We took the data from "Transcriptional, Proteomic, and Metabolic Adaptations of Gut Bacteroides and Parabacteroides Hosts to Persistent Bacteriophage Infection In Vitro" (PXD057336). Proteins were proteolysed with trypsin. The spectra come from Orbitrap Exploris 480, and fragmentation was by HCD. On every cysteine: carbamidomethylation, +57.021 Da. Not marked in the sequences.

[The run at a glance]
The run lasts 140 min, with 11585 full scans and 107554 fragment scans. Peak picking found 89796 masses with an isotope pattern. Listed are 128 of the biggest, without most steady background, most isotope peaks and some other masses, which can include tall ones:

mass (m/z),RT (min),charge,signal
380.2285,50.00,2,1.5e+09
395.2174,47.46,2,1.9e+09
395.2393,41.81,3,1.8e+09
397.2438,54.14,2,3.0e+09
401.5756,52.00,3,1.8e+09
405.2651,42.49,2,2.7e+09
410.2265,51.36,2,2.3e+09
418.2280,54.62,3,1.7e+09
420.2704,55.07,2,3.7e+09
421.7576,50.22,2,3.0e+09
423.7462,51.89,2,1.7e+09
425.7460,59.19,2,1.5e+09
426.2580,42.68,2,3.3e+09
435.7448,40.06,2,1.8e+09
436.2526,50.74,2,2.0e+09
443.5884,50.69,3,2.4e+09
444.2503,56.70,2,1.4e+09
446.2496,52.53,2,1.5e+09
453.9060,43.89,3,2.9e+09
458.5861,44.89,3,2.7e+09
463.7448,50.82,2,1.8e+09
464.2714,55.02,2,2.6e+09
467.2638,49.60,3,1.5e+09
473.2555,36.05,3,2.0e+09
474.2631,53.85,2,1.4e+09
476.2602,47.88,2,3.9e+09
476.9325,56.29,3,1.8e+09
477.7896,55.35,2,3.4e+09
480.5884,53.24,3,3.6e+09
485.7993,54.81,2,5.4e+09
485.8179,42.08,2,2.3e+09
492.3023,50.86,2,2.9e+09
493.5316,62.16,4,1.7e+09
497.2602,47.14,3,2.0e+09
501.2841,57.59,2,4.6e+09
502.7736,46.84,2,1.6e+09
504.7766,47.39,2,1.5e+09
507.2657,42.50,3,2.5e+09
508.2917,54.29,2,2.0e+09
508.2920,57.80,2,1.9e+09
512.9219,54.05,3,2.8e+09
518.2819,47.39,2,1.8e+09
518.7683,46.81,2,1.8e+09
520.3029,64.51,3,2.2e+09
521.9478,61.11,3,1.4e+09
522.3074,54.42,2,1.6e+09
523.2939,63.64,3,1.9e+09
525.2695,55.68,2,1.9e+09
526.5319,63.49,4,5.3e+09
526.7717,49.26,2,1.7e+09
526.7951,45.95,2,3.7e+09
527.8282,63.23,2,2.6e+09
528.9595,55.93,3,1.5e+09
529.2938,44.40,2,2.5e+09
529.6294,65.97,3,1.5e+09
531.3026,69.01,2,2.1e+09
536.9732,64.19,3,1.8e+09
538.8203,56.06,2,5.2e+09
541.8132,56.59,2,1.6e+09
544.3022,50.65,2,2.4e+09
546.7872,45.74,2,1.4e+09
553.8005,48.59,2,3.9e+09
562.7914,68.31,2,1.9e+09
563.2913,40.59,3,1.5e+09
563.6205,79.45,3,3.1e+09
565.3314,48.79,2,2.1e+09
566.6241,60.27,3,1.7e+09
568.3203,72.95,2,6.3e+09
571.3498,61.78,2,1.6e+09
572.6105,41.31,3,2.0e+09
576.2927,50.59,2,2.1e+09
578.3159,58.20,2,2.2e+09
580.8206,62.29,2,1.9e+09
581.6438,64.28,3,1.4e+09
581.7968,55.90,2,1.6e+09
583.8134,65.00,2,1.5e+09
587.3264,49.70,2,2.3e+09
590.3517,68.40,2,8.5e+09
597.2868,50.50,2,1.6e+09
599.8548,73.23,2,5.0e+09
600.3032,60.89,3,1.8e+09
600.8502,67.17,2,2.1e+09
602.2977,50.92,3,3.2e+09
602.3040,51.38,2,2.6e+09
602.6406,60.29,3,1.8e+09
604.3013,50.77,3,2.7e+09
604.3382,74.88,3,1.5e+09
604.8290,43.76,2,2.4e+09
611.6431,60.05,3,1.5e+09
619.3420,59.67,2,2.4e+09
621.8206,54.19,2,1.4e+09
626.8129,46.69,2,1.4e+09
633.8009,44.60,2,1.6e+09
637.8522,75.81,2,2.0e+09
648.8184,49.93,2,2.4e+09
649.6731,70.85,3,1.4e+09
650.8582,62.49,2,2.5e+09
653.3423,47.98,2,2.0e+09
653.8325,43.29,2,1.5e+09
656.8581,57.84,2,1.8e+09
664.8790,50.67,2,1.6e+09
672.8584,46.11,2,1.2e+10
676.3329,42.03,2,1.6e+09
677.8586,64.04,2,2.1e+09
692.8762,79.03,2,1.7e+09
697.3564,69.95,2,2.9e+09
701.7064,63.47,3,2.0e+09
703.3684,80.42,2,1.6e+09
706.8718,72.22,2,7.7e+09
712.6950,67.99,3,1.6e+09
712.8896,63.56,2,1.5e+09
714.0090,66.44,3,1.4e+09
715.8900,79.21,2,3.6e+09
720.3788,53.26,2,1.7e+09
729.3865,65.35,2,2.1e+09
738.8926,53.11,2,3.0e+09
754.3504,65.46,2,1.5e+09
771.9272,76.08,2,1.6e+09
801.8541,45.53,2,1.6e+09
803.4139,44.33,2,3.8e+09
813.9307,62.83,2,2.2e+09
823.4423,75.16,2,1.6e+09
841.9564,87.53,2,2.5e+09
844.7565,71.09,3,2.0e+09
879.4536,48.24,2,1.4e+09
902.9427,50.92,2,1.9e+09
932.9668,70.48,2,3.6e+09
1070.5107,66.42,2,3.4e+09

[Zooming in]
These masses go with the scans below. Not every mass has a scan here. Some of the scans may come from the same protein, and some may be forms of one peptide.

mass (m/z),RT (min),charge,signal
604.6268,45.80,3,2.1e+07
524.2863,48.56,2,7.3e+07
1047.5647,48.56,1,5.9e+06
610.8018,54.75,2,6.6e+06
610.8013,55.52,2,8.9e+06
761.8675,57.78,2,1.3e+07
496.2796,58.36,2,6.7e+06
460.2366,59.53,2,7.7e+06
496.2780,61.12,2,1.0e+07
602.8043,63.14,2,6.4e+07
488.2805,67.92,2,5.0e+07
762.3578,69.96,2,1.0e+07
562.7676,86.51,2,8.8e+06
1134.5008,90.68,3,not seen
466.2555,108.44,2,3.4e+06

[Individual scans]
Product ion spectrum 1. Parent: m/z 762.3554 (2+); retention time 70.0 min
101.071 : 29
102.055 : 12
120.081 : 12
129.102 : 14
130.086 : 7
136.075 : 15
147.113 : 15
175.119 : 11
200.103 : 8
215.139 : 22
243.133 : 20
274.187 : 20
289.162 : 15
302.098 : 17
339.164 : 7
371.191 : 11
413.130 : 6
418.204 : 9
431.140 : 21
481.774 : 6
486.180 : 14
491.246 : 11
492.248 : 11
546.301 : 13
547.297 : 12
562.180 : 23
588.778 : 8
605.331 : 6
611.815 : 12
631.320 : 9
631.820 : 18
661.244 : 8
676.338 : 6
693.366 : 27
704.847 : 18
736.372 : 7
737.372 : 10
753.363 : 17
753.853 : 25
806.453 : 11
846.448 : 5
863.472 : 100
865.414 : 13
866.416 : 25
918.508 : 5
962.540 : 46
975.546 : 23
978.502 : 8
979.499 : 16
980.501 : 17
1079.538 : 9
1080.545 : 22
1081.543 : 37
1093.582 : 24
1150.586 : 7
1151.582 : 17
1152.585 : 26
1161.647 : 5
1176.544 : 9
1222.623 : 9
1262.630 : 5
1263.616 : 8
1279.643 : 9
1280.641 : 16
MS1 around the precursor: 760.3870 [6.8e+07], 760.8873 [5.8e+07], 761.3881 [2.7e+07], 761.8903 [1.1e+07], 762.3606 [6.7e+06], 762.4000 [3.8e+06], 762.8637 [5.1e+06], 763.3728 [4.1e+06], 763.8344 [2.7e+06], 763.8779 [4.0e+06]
Fragment matches: imm(E) 102.055; imm(F) 120.081; y1 175.119; y2 289.162; b3 302.098; b4-H2O 413.130; y3 418.204; b4 431.140; y8²⁺ 481.774; y4 546.301; y9²⁺ 547.297; b5 562.180; y10²⁺ 611.815; b6 661.244; y11²⁺ 676.338; y5 693.366; y12²⁺ 704.847; prec-NH3²⁺ 753.853; y6 806.453; y7-NH3 846.448; y7 863.472; y8 962.540; y9 1093.582; y10 1222.623
Candidates, best first: {"N(deam)GEEMVGLFKENR": 0.99}

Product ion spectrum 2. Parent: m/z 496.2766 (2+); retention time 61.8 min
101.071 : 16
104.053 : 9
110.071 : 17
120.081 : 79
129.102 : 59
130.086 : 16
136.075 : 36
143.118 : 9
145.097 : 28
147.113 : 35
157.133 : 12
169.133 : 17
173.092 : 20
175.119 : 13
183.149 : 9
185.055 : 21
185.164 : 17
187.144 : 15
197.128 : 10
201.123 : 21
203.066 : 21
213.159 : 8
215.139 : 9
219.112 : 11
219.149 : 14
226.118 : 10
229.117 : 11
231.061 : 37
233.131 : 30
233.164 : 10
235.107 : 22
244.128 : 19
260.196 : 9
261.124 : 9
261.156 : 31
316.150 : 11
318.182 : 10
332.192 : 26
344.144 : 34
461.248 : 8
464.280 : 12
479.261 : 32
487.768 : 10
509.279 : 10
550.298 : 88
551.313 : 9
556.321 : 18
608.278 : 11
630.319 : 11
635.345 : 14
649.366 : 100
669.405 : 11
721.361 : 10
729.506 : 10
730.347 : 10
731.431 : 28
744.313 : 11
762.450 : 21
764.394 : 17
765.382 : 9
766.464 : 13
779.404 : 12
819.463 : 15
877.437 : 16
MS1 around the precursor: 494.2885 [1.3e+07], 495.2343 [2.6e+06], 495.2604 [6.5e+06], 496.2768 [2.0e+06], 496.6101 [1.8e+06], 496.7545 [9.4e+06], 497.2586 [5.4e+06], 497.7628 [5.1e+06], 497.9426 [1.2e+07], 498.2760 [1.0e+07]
Fragment matches: imm(M) 104.053; y1-H2O 129.102; y1-NH3 130.086; a2 145.097; y1 147.113; b2 173.092; b3-H2O 226.118; b3 244.128; y2 260.196; prec-CH4SO²⁺ 464.280; prec-NH3²⁺ 487.768; y5 635.345; y7 819.463
Candidates, best first: {"TAAILM(ox)DIK": 0.90}
Probable co-eluting peptide: DDIVAFANK, charge 2, m/z 496.76; its peaks: b2 231.061; y2 261.156; y3 332.192; b3 344.144; y4 479.261; y5 550.298; y6 649.366; y7 762.450

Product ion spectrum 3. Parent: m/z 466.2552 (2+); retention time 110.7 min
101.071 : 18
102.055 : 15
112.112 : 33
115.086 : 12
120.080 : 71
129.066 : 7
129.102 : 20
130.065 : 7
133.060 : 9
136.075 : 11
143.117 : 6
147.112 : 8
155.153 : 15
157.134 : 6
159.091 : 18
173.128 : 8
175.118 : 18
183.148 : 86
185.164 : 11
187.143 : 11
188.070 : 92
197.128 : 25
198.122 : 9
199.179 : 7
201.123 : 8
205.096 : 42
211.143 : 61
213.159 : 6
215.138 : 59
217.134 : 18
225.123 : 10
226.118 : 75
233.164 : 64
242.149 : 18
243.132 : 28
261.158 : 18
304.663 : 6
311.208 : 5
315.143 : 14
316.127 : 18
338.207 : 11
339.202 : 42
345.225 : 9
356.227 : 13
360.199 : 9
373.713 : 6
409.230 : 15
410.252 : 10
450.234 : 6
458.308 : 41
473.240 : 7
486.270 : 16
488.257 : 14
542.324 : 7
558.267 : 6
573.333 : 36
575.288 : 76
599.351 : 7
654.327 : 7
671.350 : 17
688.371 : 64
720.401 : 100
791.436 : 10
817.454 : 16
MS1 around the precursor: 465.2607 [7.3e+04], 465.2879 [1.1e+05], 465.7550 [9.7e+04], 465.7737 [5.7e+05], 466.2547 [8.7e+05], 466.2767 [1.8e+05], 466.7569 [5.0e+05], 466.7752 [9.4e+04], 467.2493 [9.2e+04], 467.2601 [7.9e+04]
Fragment matches: imm(Q) 101.071; imm(F) 120.080; imm(W) 159.091; y1 205.096; a2 233.164; b2 261.158; y2-H2O 315.143; y2-NH3 316.127; b4 486.270; b5 599.351; y5-NH3 654.327; y5 671.350
Candidates, best first: {"FLPQLQW": 0.95}

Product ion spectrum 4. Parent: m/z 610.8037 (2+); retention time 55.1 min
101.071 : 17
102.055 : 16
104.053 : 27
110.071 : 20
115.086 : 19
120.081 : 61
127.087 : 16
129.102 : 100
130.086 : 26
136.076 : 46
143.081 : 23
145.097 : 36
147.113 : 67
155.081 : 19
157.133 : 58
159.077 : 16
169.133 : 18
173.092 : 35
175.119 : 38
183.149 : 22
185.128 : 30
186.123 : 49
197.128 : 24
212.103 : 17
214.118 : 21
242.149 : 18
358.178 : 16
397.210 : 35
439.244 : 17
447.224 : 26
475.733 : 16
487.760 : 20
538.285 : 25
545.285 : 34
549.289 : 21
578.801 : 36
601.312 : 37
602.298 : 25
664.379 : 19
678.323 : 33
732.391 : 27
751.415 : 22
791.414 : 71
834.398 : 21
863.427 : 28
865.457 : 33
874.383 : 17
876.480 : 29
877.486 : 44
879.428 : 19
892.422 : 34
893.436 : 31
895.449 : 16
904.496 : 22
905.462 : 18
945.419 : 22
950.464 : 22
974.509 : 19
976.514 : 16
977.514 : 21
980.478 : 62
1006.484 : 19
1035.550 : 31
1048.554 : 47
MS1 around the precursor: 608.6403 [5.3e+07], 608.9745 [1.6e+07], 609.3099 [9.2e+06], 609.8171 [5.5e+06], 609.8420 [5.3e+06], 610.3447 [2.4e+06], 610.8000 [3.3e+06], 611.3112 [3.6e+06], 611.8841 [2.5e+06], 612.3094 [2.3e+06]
Fragment matches: imm(E) 102.055; imm(M) 104.053; y1-H2O 129.102; y1-NH3 130.086; y1 147.113; b3 358.178; prec-CH4SO²⁺ 578.801; y6-NH3 601.312; prec-NH3²⁺ 602.298; y7 732.391; y8 863.427; y9 976.514
Candidates, best first: {"M(ox)PIMNGLEATK": 0.85}
Probable co-eluting peptide: AAVDNSYNVLR, charge 2, m/z 611.31; its peaks: b2 143.081; y1 175.119; b3 242.149; y5 664.379; y7 865.457; y8 980.478

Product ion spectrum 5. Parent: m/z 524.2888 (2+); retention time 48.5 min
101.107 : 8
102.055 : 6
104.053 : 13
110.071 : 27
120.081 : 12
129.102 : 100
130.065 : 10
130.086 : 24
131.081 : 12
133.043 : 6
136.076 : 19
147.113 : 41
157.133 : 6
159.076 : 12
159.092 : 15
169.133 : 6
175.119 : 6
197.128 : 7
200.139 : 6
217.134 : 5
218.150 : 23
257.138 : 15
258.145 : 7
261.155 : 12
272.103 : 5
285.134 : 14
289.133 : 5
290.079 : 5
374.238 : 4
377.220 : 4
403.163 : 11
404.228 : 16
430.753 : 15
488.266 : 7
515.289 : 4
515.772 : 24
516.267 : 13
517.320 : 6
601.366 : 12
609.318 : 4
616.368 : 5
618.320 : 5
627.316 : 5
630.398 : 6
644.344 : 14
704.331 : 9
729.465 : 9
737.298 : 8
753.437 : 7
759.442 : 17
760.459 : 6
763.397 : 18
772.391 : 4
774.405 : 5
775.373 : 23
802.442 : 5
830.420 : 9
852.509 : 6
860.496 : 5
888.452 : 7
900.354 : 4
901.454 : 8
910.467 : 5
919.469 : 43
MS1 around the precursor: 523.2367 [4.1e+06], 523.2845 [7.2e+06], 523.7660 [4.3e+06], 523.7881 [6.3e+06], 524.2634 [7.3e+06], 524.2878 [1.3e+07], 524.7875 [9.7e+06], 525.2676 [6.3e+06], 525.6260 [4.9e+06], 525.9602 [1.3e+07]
Fragment matches: a1 101.107; imm(E) 102.055; y1-H2O 129.102; y1-NH3 130.086; imm(C(cam)) 133.043; y1 147.113; imm(W) 159.092; y2-H2O 200.139; y2 218.150; b2-NH3 272.103; b2 289.133; internal CEI 403.163; y3 404.228; prec-NH3²⁺ 515.772; b5-NH3 627.316; y5 630.398; b5 644.344; y6 759.442; b6 830.420; b7 901.454; y7 919.469
Candidates, best first: {"KCEILWAK": 0.99}

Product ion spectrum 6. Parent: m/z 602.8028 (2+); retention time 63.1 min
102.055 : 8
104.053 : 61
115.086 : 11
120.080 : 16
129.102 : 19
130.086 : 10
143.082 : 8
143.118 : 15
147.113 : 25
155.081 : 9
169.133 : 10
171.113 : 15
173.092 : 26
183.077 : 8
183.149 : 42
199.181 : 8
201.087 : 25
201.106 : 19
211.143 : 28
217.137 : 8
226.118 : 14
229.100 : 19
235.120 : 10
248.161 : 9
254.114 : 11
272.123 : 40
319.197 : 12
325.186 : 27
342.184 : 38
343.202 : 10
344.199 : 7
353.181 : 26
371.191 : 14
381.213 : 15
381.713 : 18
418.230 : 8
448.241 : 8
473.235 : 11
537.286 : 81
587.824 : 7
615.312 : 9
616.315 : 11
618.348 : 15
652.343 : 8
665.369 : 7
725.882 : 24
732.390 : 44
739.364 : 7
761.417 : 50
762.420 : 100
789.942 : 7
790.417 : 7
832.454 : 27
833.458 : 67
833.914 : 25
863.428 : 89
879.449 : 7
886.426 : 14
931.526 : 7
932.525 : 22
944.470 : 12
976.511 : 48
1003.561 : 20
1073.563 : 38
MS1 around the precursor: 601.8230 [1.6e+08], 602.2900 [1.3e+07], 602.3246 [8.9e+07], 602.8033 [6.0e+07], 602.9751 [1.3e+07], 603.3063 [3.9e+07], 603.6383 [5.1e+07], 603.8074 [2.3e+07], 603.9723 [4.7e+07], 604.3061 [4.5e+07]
Compared with scan 4, the neutral mass is about 16.00 Da lighter. Shared peaks include scan 4's y1, y7, y8 and y9. Moved by the same mass: scan 4's b3 to 342.184.
Fragment matches: imm(E) 102.055; imm(M) 104.053; y1-H2O 129.102; y1-NH3 130.086; y1 147.113; a2 201.106; b2 229.100; y2 248.161; y3 319.197; b3 342.184; y4 448.241; y10²⁺ 537.286; y6 618.348; y7 732.390; b7-H2O 739.364; y8 863.428; y9 976.511; y10 1073.563
Candidates, best first: {"MPIMNGLEATK": 0.90}
Probable co-eluting peptide: EAAVAPFVEAAK, charge 2, m/z 601.82; its peaks: b2 201.087; b3 272.123; b4 371.191; y4 418.230; y7 761.417; y8 832.454; y9 931.526

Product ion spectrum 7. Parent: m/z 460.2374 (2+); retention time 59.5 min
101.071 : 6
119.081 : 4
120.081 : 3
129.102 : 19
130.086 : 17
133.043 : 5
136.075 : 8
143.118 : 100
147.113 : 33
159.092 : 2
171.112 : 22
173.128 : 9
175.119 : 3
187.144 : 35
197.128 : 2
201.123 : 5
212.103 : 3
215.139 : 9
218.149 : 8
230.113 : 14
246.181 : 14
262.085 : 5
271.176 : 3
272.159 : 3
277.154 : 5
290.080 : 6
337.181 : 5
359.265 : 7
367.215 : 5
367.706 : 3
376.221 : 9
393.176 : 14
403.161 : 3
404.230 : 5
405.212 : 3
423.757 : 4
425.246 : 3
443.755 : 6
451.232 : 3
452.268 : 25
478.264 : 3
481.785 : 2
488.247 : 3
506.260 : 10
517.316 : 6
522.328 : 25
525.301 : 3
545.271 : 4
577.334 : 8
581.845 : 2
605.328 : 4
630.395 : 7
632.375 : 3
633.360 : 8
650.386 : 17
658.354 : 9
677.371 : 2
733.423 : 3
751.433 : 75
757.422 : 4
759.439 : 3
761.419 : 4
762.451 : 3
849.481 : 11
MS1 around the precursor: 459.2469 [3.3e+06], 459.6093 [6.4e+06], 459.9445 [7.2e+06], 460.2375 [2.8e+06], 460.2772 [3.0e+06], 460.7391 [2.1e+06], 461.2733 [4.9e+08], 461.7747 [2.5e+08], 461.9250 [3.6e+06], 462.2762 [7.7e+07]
Compared with scan 5, this peptide measures about 128.10 Da lighter. Shared peaks include scan 5's y1, y2, y3, y5 and y6.
Fragment matches: y1-H2O 129.102; y1-NH3 130.086; a1 133.043; y1 147.113; imm(W) 159.092; y2-NH3 201.123; y2 218.149; a2 262.085; b2 290.080; b3 403.161; y3 404.230; prec-H2O²⁺ 451.232; y4 517.316; y5 630.395; y6 759.439
Candidates, best first: {"CEILWAK": 0.99}

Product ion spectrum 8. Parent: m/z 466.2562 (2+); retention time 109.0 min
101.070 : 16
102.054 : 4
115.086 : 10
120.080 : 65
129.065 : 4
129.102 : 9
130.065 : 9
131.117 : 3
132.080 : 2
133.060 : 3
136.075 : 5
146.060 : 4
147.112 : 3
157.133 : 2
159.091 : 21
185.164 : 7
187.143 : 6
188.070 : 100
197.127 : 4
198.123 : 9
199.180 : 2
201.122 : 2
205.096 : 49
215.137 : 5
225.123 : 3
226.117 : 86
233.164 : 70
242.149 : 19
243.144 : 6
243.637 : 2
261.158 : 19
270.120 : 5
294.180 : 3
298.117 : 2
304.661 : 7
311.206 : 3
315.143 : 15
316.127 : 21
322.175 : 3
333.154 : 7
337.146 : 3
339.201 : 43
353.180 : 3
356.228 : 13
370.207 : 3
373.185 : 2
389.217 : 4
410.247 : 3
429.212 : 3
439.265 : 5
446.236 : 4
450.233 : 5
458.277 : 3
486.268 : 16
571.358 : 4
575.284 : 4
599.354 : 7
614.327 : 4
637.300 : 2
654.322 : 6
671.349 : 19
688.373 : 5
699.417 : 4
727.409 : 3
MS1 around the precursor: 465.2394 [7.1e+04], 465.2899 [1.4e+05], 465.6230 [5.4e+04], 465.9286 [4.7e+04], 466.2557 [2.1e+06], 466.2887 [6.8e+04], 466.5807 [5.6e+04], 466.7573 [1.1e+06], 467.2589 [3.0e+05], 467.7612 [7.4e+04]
The same precursor as scan 3, but 2 min earlier. The peaks in common include scan 3's b2, b4, b5, y1 and y5.
Fragment matches: imm(Q) 101.070; imm(F) 120.080; imm(W) 159.091; internal PQ-CO 198.123; y1 205.096; internal PQ 226.117; a2 233.164; internal QL 242.149; b2 261.158; y2-H2O 315.143; y2-NH3 316.127; y2 333.154; internal LPQ 339.201; internal QLQ 370.207; y3-NH3 429.212; y3 446.236; a4 458.277; b4 486.268; a5 571.358; b5 599.354; y5-NH3 654.322; y5 671.349; a6 699.417; b6 727.409
Candidates, best first: {"FLPQLQW": 0.95}

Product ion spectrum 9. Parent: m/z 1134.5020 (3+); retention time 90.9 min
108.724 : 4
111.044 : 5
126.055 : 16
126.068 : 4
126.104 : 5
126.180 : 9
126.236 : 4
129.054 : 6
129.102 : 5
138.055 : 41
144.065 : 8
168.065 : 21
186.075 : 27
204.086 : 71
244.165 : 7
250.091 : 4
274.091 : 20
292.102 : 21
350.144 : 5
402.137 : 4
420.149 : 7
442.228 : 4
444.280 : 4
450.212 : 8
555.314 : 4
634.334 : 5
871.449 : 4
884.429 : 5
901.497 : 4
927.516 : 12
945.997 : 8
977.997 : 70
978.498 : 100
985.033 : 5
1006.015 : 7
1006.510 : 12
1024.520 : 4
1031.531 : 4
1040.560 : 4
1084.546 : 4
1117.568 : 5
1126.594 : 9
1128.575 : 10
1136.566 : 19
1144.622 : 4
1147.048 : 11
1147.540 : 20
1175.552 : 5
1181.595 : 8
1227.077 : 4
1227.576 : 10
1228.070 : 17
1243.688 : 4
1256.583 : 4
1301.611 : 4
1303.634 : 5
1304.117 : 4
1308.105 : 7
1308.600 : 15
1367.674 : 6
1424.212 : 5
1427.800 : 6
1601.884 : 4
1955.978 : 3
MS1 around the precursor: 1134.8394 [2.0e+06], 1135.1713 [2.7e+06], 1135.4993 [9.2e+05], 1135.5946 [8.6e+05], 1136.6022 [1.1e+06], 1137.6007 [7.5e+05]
Fragment matches: no ion series assigned
Candidates, best first: none found

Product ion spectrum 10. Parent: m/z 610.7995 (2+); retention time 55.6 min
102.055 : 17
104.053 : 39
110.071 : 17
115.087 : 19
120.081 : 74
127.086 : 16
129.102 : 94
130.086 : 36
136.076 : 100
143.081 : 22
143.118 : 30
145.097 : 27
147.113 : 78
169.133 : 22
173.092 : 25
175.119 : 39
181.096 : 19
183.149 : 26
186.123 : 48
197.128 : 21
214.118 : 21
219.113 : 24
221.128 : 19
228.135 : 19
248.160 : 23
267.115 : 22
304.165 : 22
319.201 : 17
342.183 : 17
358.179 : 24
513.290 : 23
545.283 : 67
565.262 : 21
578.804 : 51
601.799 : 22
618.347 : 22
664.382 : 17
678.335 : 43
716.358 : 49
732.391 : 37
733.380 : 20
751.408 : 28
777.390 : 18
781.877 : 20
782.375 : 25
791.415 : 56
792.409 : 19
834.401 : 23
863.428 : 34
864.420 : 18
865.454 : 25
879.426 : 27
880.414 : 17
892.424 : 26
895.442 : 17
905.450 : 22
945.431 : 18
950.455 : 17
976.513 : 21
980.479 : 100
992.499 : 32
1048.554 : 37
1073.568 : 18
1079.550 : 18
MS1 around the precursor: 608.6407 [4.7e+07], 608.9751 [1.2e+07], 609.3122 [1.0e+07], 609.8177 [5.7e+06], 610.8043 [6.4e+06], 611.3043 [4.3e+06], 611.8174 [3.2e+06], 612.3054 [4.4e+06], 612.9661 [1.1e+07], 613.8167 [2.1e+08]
The same precursor as scan 4 and at about the same time. Recurring here: scan 4's b3, y1, y7, y8 and y9.
Fragment matches: imm(E) 102.055; imm(M) 104.053; y1-H2O 129.102; y1-NH3 130.086; y1 147.113; b2-CH4SO 181.096; y2 248.160; y3 319.201; b3 358.179; prec-CH4SO²⁺ 578.804; prec-H2O²⁺ 601.799; y6 618.347; y7 732.391; y8 863.428; y9 976.513; y10 1073.568
Candidates, best first: {"M(ox)PIMNGLEATK": 0.65, "MPIM(ox)NGLEATK": 0.20}

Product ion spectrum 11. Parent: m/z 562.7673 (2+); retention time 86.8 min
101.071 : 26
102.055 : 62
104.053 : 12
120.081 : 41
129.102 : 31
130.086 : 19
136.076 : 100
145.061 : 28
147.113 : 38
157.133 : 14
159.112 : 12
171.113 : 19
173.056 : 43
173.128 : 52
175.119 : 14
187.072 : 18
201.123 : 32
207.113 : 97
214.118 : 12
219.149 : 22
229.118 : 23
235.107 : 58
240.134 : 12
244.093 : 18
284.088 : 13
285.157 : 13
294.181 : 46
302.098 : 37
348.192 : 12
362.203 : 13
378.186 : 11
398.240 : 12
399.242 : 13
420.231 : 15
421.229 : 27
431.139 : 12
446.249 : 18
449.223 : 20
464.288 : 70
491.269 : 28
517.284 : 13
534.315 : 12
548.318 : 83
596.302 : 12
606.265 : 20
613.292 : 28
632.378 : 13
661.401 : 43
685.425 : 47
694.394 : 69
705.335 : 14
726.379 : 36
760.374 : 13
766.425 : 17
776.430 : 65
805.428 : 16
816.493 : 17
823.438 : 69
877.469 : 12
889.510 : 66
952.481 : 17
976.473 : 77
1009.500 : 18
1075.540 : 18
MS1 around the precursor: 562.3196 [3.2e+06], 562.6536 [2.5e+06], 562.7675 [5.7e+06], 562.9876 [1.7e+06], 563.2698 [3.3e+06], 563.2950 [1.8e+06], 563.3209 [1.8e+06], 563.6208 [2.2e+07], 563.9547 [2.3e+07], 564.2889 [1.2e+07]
Compared with scan 1, the neutral mass is about 399.18 Da lighter. Shared peaks include scan 1's b3 and b4. Shifted by that mass: that scan's y7 to 464.288 (y4 here), y9 to 694.394 (y6 here), y10 to 823.438 (y7 here).
Fragment matches: imm(E) 102.055; imm(M) 104.053; imm(F) 120.081; y1-H2O 129.102; y1-NH3 130.086; a2 145.061; y1 147.113; b2 173.056; b3-H2O 284.088; y2 294.181; b3 302.098; b4 431.139; y4 464.288; y6 694.394; y7-H2O 805.428; y7 823.438; y8 952.481; y9 1009.500
Candidates, best first: {"N(deam)GEEMVGLFK": 0.99}

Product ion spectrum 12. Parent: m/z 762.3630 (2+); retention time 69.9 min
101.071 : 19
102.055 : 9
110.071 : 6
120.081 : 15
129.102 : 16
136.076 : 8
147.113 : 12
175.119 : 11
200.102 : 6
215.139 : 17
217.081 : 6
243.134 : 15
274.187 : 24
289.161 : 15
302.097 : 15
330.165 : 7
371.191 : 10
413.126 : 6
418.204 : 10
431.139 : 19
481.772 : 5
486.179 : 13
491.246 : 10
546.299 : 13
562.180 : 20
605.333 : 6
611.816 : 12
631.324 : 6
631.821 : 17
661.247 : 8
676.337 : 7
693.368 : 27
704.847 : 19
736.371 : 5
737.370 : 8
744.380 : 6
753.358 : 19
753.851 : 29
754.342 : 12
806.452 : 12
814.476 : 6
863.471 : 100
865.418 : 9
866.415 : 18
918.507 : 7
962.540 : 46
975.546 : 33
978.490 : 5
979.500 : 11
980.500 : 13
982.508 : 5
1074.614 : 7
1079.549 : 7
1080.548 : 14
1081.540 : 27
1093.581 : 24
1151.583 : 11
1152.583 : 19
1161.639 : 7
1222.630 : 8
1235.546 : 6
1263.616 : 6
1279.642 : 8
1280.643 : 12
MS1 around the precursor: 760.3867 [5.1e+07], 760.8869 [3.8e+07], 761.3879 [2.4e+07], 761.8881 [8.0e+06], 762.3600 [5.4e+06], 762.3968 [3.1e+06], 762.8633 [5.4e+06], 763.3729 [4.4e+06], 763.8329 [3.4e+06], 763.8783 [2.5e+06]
Same precursor as scan 1 and at about the same time. Shared peaks include that scan's y7, y8, y8²⁺, y9, y10, y10²⁺, y11²⁺ and y12²⁺.
Fragment matches: imm(E) 102.055; imm(F) 120.081; y1 175.119; y2 289.161; b3 302.097; b4-H2O 413.126; y3 418.204; b4 431.139; y8²⁺ 481.772; y4 546.299; b5 562.180; y10²⁺ 611.816; b6 661.247; y11²⁺ 676.337; y5 693.368; y12²⁺ 704.847; prec-H2O²⁺ 753.358; prec-NH3²⁺ 753.851; y6 806.452; y7 863.471; y8 962.540; y9 1093.581; y10 1222.630
Candidates, best first: {"N(deam)GEEMVGLFKENR": 0.99}

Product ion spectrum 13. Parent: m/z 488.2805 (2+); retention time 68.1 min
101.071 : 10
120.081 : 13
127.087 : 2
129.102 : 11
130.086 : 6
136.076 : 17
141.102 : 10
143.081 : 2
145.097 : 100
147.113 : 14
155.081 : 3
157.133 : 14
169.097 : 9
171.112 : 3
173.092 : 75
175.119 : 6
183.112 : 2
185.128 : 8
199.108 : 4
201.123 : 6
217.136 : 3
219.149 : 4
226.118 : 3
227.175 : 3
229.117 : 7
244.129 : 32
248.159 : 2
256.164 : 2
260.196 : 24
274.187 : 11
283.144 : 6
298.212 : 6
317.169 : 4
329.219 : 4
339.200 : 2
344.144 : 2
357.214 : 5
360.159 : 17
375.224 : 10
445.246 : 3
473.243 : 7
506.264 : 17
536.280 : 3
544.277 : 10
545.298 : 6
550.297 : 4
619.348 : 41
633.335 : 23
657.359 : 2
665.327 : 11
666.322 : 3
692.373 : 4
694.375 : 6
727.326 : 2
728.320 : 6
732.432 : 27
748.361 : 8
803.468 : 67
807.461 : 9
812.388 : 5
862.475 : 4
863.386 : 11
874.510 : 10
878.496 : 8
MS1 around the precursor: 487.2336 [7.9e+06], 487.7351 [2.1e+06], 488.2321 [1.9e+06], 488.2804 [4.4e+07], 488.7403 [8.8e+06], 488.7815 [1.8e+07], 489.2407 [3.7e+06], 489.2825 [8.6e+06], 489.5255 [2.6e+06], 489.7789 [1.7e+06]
Relative to scan 2, the neutral mass is about 15.99 Da lighter. The peaks in common include that scan's b2, b3, y1 and y2. Moved by the same mass: that scan's y5 to 619.348, y7 to 803.468.
Fragment matches: y1-H2O 129.102; y1-NH3 130.086; internal AA 143.081; a2 145.097; y1 147.113; b2-H2O 155.081; internal AI-CO 157.133; b2 173.092; internal AI 185.128; b3-H2O 226.118; internal IL 227.175; b3 244.129; internal AAI 256.164; y2 260.196; internal AIL 298.212; a4 329.219; b4-H2O 339.200; b4 357.214; internal LMD 360.159; y3 375.224; internal ILMD 473.243; y4 506.264; y5 619.348; y6 732.432; y7 803.468; y8 874.510
Candidates, best first: {"TAAILMDIK": 0.99}
Probable co-eluting peptide: IDDPFDVR, charge 2, m/z 488.74; its peaks: y1 175.119; b2 229.117; y2 274.187; b3 344.144; y4 536.280; y5 633.335; y6 748.361; y7 863.386

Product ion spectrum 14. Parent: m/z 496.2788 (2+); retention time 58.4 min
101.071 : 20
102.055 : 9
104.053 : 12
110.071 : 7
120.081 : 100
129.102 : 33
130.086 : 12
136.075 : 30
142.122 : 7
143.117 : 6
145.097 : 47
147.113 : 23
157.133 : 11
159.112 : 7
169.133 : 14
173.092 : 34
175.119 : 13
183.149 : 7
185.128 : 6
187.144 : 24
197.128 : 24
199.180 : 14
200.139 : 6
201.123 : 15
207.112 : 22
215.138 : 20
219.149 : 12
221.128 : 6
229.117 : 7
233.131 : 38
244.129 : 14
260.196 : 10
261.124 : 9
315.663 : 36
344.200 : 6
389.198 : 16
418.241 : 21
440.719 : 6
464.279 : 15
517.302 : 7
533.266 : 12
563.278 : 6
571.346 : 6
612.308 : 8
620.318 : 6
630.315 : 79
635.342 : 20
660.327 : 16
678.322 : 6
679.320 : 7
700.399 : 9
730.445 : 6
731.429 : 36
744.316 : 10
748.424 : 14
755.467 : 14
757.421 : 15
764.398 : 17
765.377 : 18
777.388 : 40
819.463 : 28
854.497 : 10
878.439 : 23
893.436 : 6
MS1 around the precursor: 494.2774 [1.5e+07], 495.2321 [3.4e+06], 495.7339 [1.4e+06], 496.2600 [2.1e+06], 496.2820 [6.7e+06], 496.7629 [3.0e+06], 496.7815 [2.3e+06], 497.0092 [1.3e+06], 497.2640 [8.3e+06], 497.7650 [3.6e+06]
Same precursor as scan 2, but 3 min earlier. Recurring here: scan 2's b2, b3, y1, y2, y5 and y7.
Fragment matches: imm(M) 104.053; y1-H2O 129.102; y1-NH3 130.086; a2 145.097; y1 147.113; b2 173.092; b3 244.129; y2 260.196; prec-CH4SO²⁺ 464.279; y5-CH4SO 571.346; y5 635.342; y6 748.424; y7-CH4SO 755.467; y7 819.463
Candidates, best first: {"TAAILM(ox)DIK": 0.99}

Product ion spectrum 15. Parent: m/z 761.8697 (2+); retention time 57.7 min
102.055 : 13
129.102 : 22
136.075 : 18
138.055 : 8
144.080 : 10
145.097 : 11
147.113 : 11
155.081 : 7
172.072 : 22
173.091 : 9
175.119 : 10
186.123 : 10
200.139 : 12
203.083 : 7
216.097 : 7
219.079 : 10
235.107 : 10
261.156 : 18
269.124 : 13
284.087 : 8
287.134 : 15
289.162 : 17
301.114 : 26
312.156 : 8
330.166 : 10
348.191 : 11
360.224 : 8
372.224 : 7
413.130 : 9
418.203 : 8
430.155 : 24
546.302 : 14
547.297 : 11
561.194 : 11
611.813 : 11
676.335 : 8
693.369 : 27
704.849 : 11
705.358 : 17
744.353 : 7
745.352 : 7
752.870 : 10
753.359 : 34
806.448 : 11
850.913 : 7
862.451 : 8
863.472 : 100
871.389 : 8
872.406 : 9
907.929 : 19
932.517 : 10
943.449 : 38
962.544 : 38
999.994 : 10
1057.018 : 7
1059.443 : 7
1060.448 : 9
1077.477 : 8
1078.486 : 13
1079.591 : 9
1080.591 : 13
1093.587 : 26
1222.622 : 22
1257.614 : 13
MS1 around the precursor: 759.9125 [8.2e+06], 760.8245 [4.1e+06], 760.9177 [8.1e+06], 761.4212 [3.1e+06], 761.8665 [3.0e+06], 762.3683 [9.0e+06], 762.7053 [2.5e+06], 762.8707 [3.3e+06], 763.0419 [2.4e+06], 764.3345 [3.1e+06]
Relative to scan 1, this peptide measures about 0.97 Da lighter. Shared peaks include that scan's y7, y8, y9, y9²⁺, y10, y10²⁺, y11²⁺ and y12²⁺.
Fragment matches: imm(E) 102.055; b2 172.072; y1 175.119; b3-NH3 284.087; y2 289.162; b3 301.114; b4-NH3 413.130; y3 418.203; b4 430.155; y4 546.302; y9²⁺ 547.297; b5 561.194; y10²⁺ 611.813; y11²⁺ 676.335; y5 693.369; y12²⁺ 704.849; prec-H2O²⁺ 752.870; prec-NH3²⁺ 753.359; y6 806.448; y7 863.472; y8 962.544; y9 1093.587; y10 1222.622
Candidates, best first: {"NGEEMVGLFKENR": 0.99}

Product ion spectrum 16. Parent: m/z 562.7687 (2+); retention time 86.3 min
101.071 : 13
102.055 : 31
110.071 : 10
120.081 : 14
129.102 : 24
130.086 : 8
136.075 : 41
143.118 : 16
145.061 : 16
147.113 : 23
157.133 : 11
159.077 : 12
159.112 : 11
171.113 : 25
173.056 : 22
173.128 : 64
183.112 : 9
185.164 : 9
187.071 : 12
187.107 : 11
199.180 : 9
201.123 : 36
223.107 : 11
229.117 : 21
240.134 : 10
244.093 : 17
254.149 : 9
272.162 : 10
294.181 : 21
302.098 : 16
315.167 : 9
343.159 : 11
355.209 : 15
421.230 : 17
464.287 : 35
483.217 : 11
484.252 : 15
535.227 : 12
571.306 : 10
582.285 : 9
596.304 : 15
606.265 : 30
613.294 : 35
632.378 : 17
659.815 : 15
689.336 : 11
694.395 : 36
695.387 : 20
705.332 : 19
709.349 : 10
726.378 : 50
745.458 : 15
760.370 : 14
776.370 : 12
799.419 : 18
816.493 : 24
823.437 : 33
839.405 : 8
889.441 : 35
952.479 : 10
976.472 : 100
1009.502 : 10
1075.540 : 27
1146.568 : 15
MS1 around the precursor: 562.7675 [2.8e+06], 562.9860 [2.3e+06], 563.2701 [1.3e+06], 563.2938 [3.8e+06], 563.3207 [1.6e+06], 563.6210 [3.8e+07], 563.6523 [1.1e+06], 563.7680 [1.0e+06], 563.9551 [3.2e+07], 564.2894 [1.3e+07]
The same precursor as scan 11 and at about the same time. The peaks in common include that scan's b3, y1, y2, y4, y6, y7, y8 and y9.
Fragment matches: imm(E) 102.055; imm(F) 120.081; y1-H2O 129.102; y1-NH3 130.086; a2 145.061; y1 147.113; b2 173.056; y2 294.181; b3 302.098; y4 464.287; y6 694.395; y7 823.437; y8 952.479; y9 1009.502
Candidates, best first: {"N(deam)GEEMVGLFK": 0.99}

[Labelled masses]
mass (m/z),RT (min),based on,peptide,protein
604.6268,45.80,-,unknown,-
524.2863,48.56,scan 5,KCEILWAK,Response regulator (A0AAQ0LK11)
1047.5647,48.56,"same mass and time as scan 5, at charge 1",KCEILWAK,Response regulator (A0AAQ0LK11)
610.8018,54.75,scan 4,M(ox)PIMNGLEATK,Response regulator (A0AAQ0LK11)
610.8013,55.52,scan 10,M(ox)PIMNGLEATK (site uncertain),Response regulator (A0AAQ0LK11)
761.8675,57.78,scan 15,NGEEMVGLFKENR,Response regulator (A0AAQ0LK11)
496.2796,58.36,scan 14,TAAILM(ox)DIK,Response regulator (A0AAQ0LK11)
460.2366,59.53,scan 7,CEILWAK,Response regulator (A0AAQ0LK11)
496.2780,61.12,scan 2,TAAILM(ox)DIK,Response regulator (A0AAQ0LK11)
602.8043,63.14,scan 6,MPIMNGLEATK,Response regulator (A0AAQ0LK11)
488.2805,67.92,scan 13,TAAILMDIK,Response regulator (A0AAQ0LK11)
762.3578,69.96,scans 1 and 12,N(deam)GEEMVGLFKENR,Response regulator (A0AAQ0LK11)
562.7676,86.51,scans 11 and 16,N(deam)GEEMVGLFK,Response regulator (A0AAQ0LK11)
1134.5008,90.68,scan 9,unknown,-
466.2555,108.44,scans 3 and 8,FLPQLQW,Response regulator (A0AAQ0LK11)

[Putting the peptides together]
- Scans 1, 2, 3, 4, 5, 6, 7, 8, 10, 11, 12, 13, 14, 15 and 16: 7 peptides of Response regulator (DWX27_21275, A0AAQ0LK11, Bacteroides intestinalis). These scans cover residues 34-54, 57-76 and 127-133 of its 133 residues.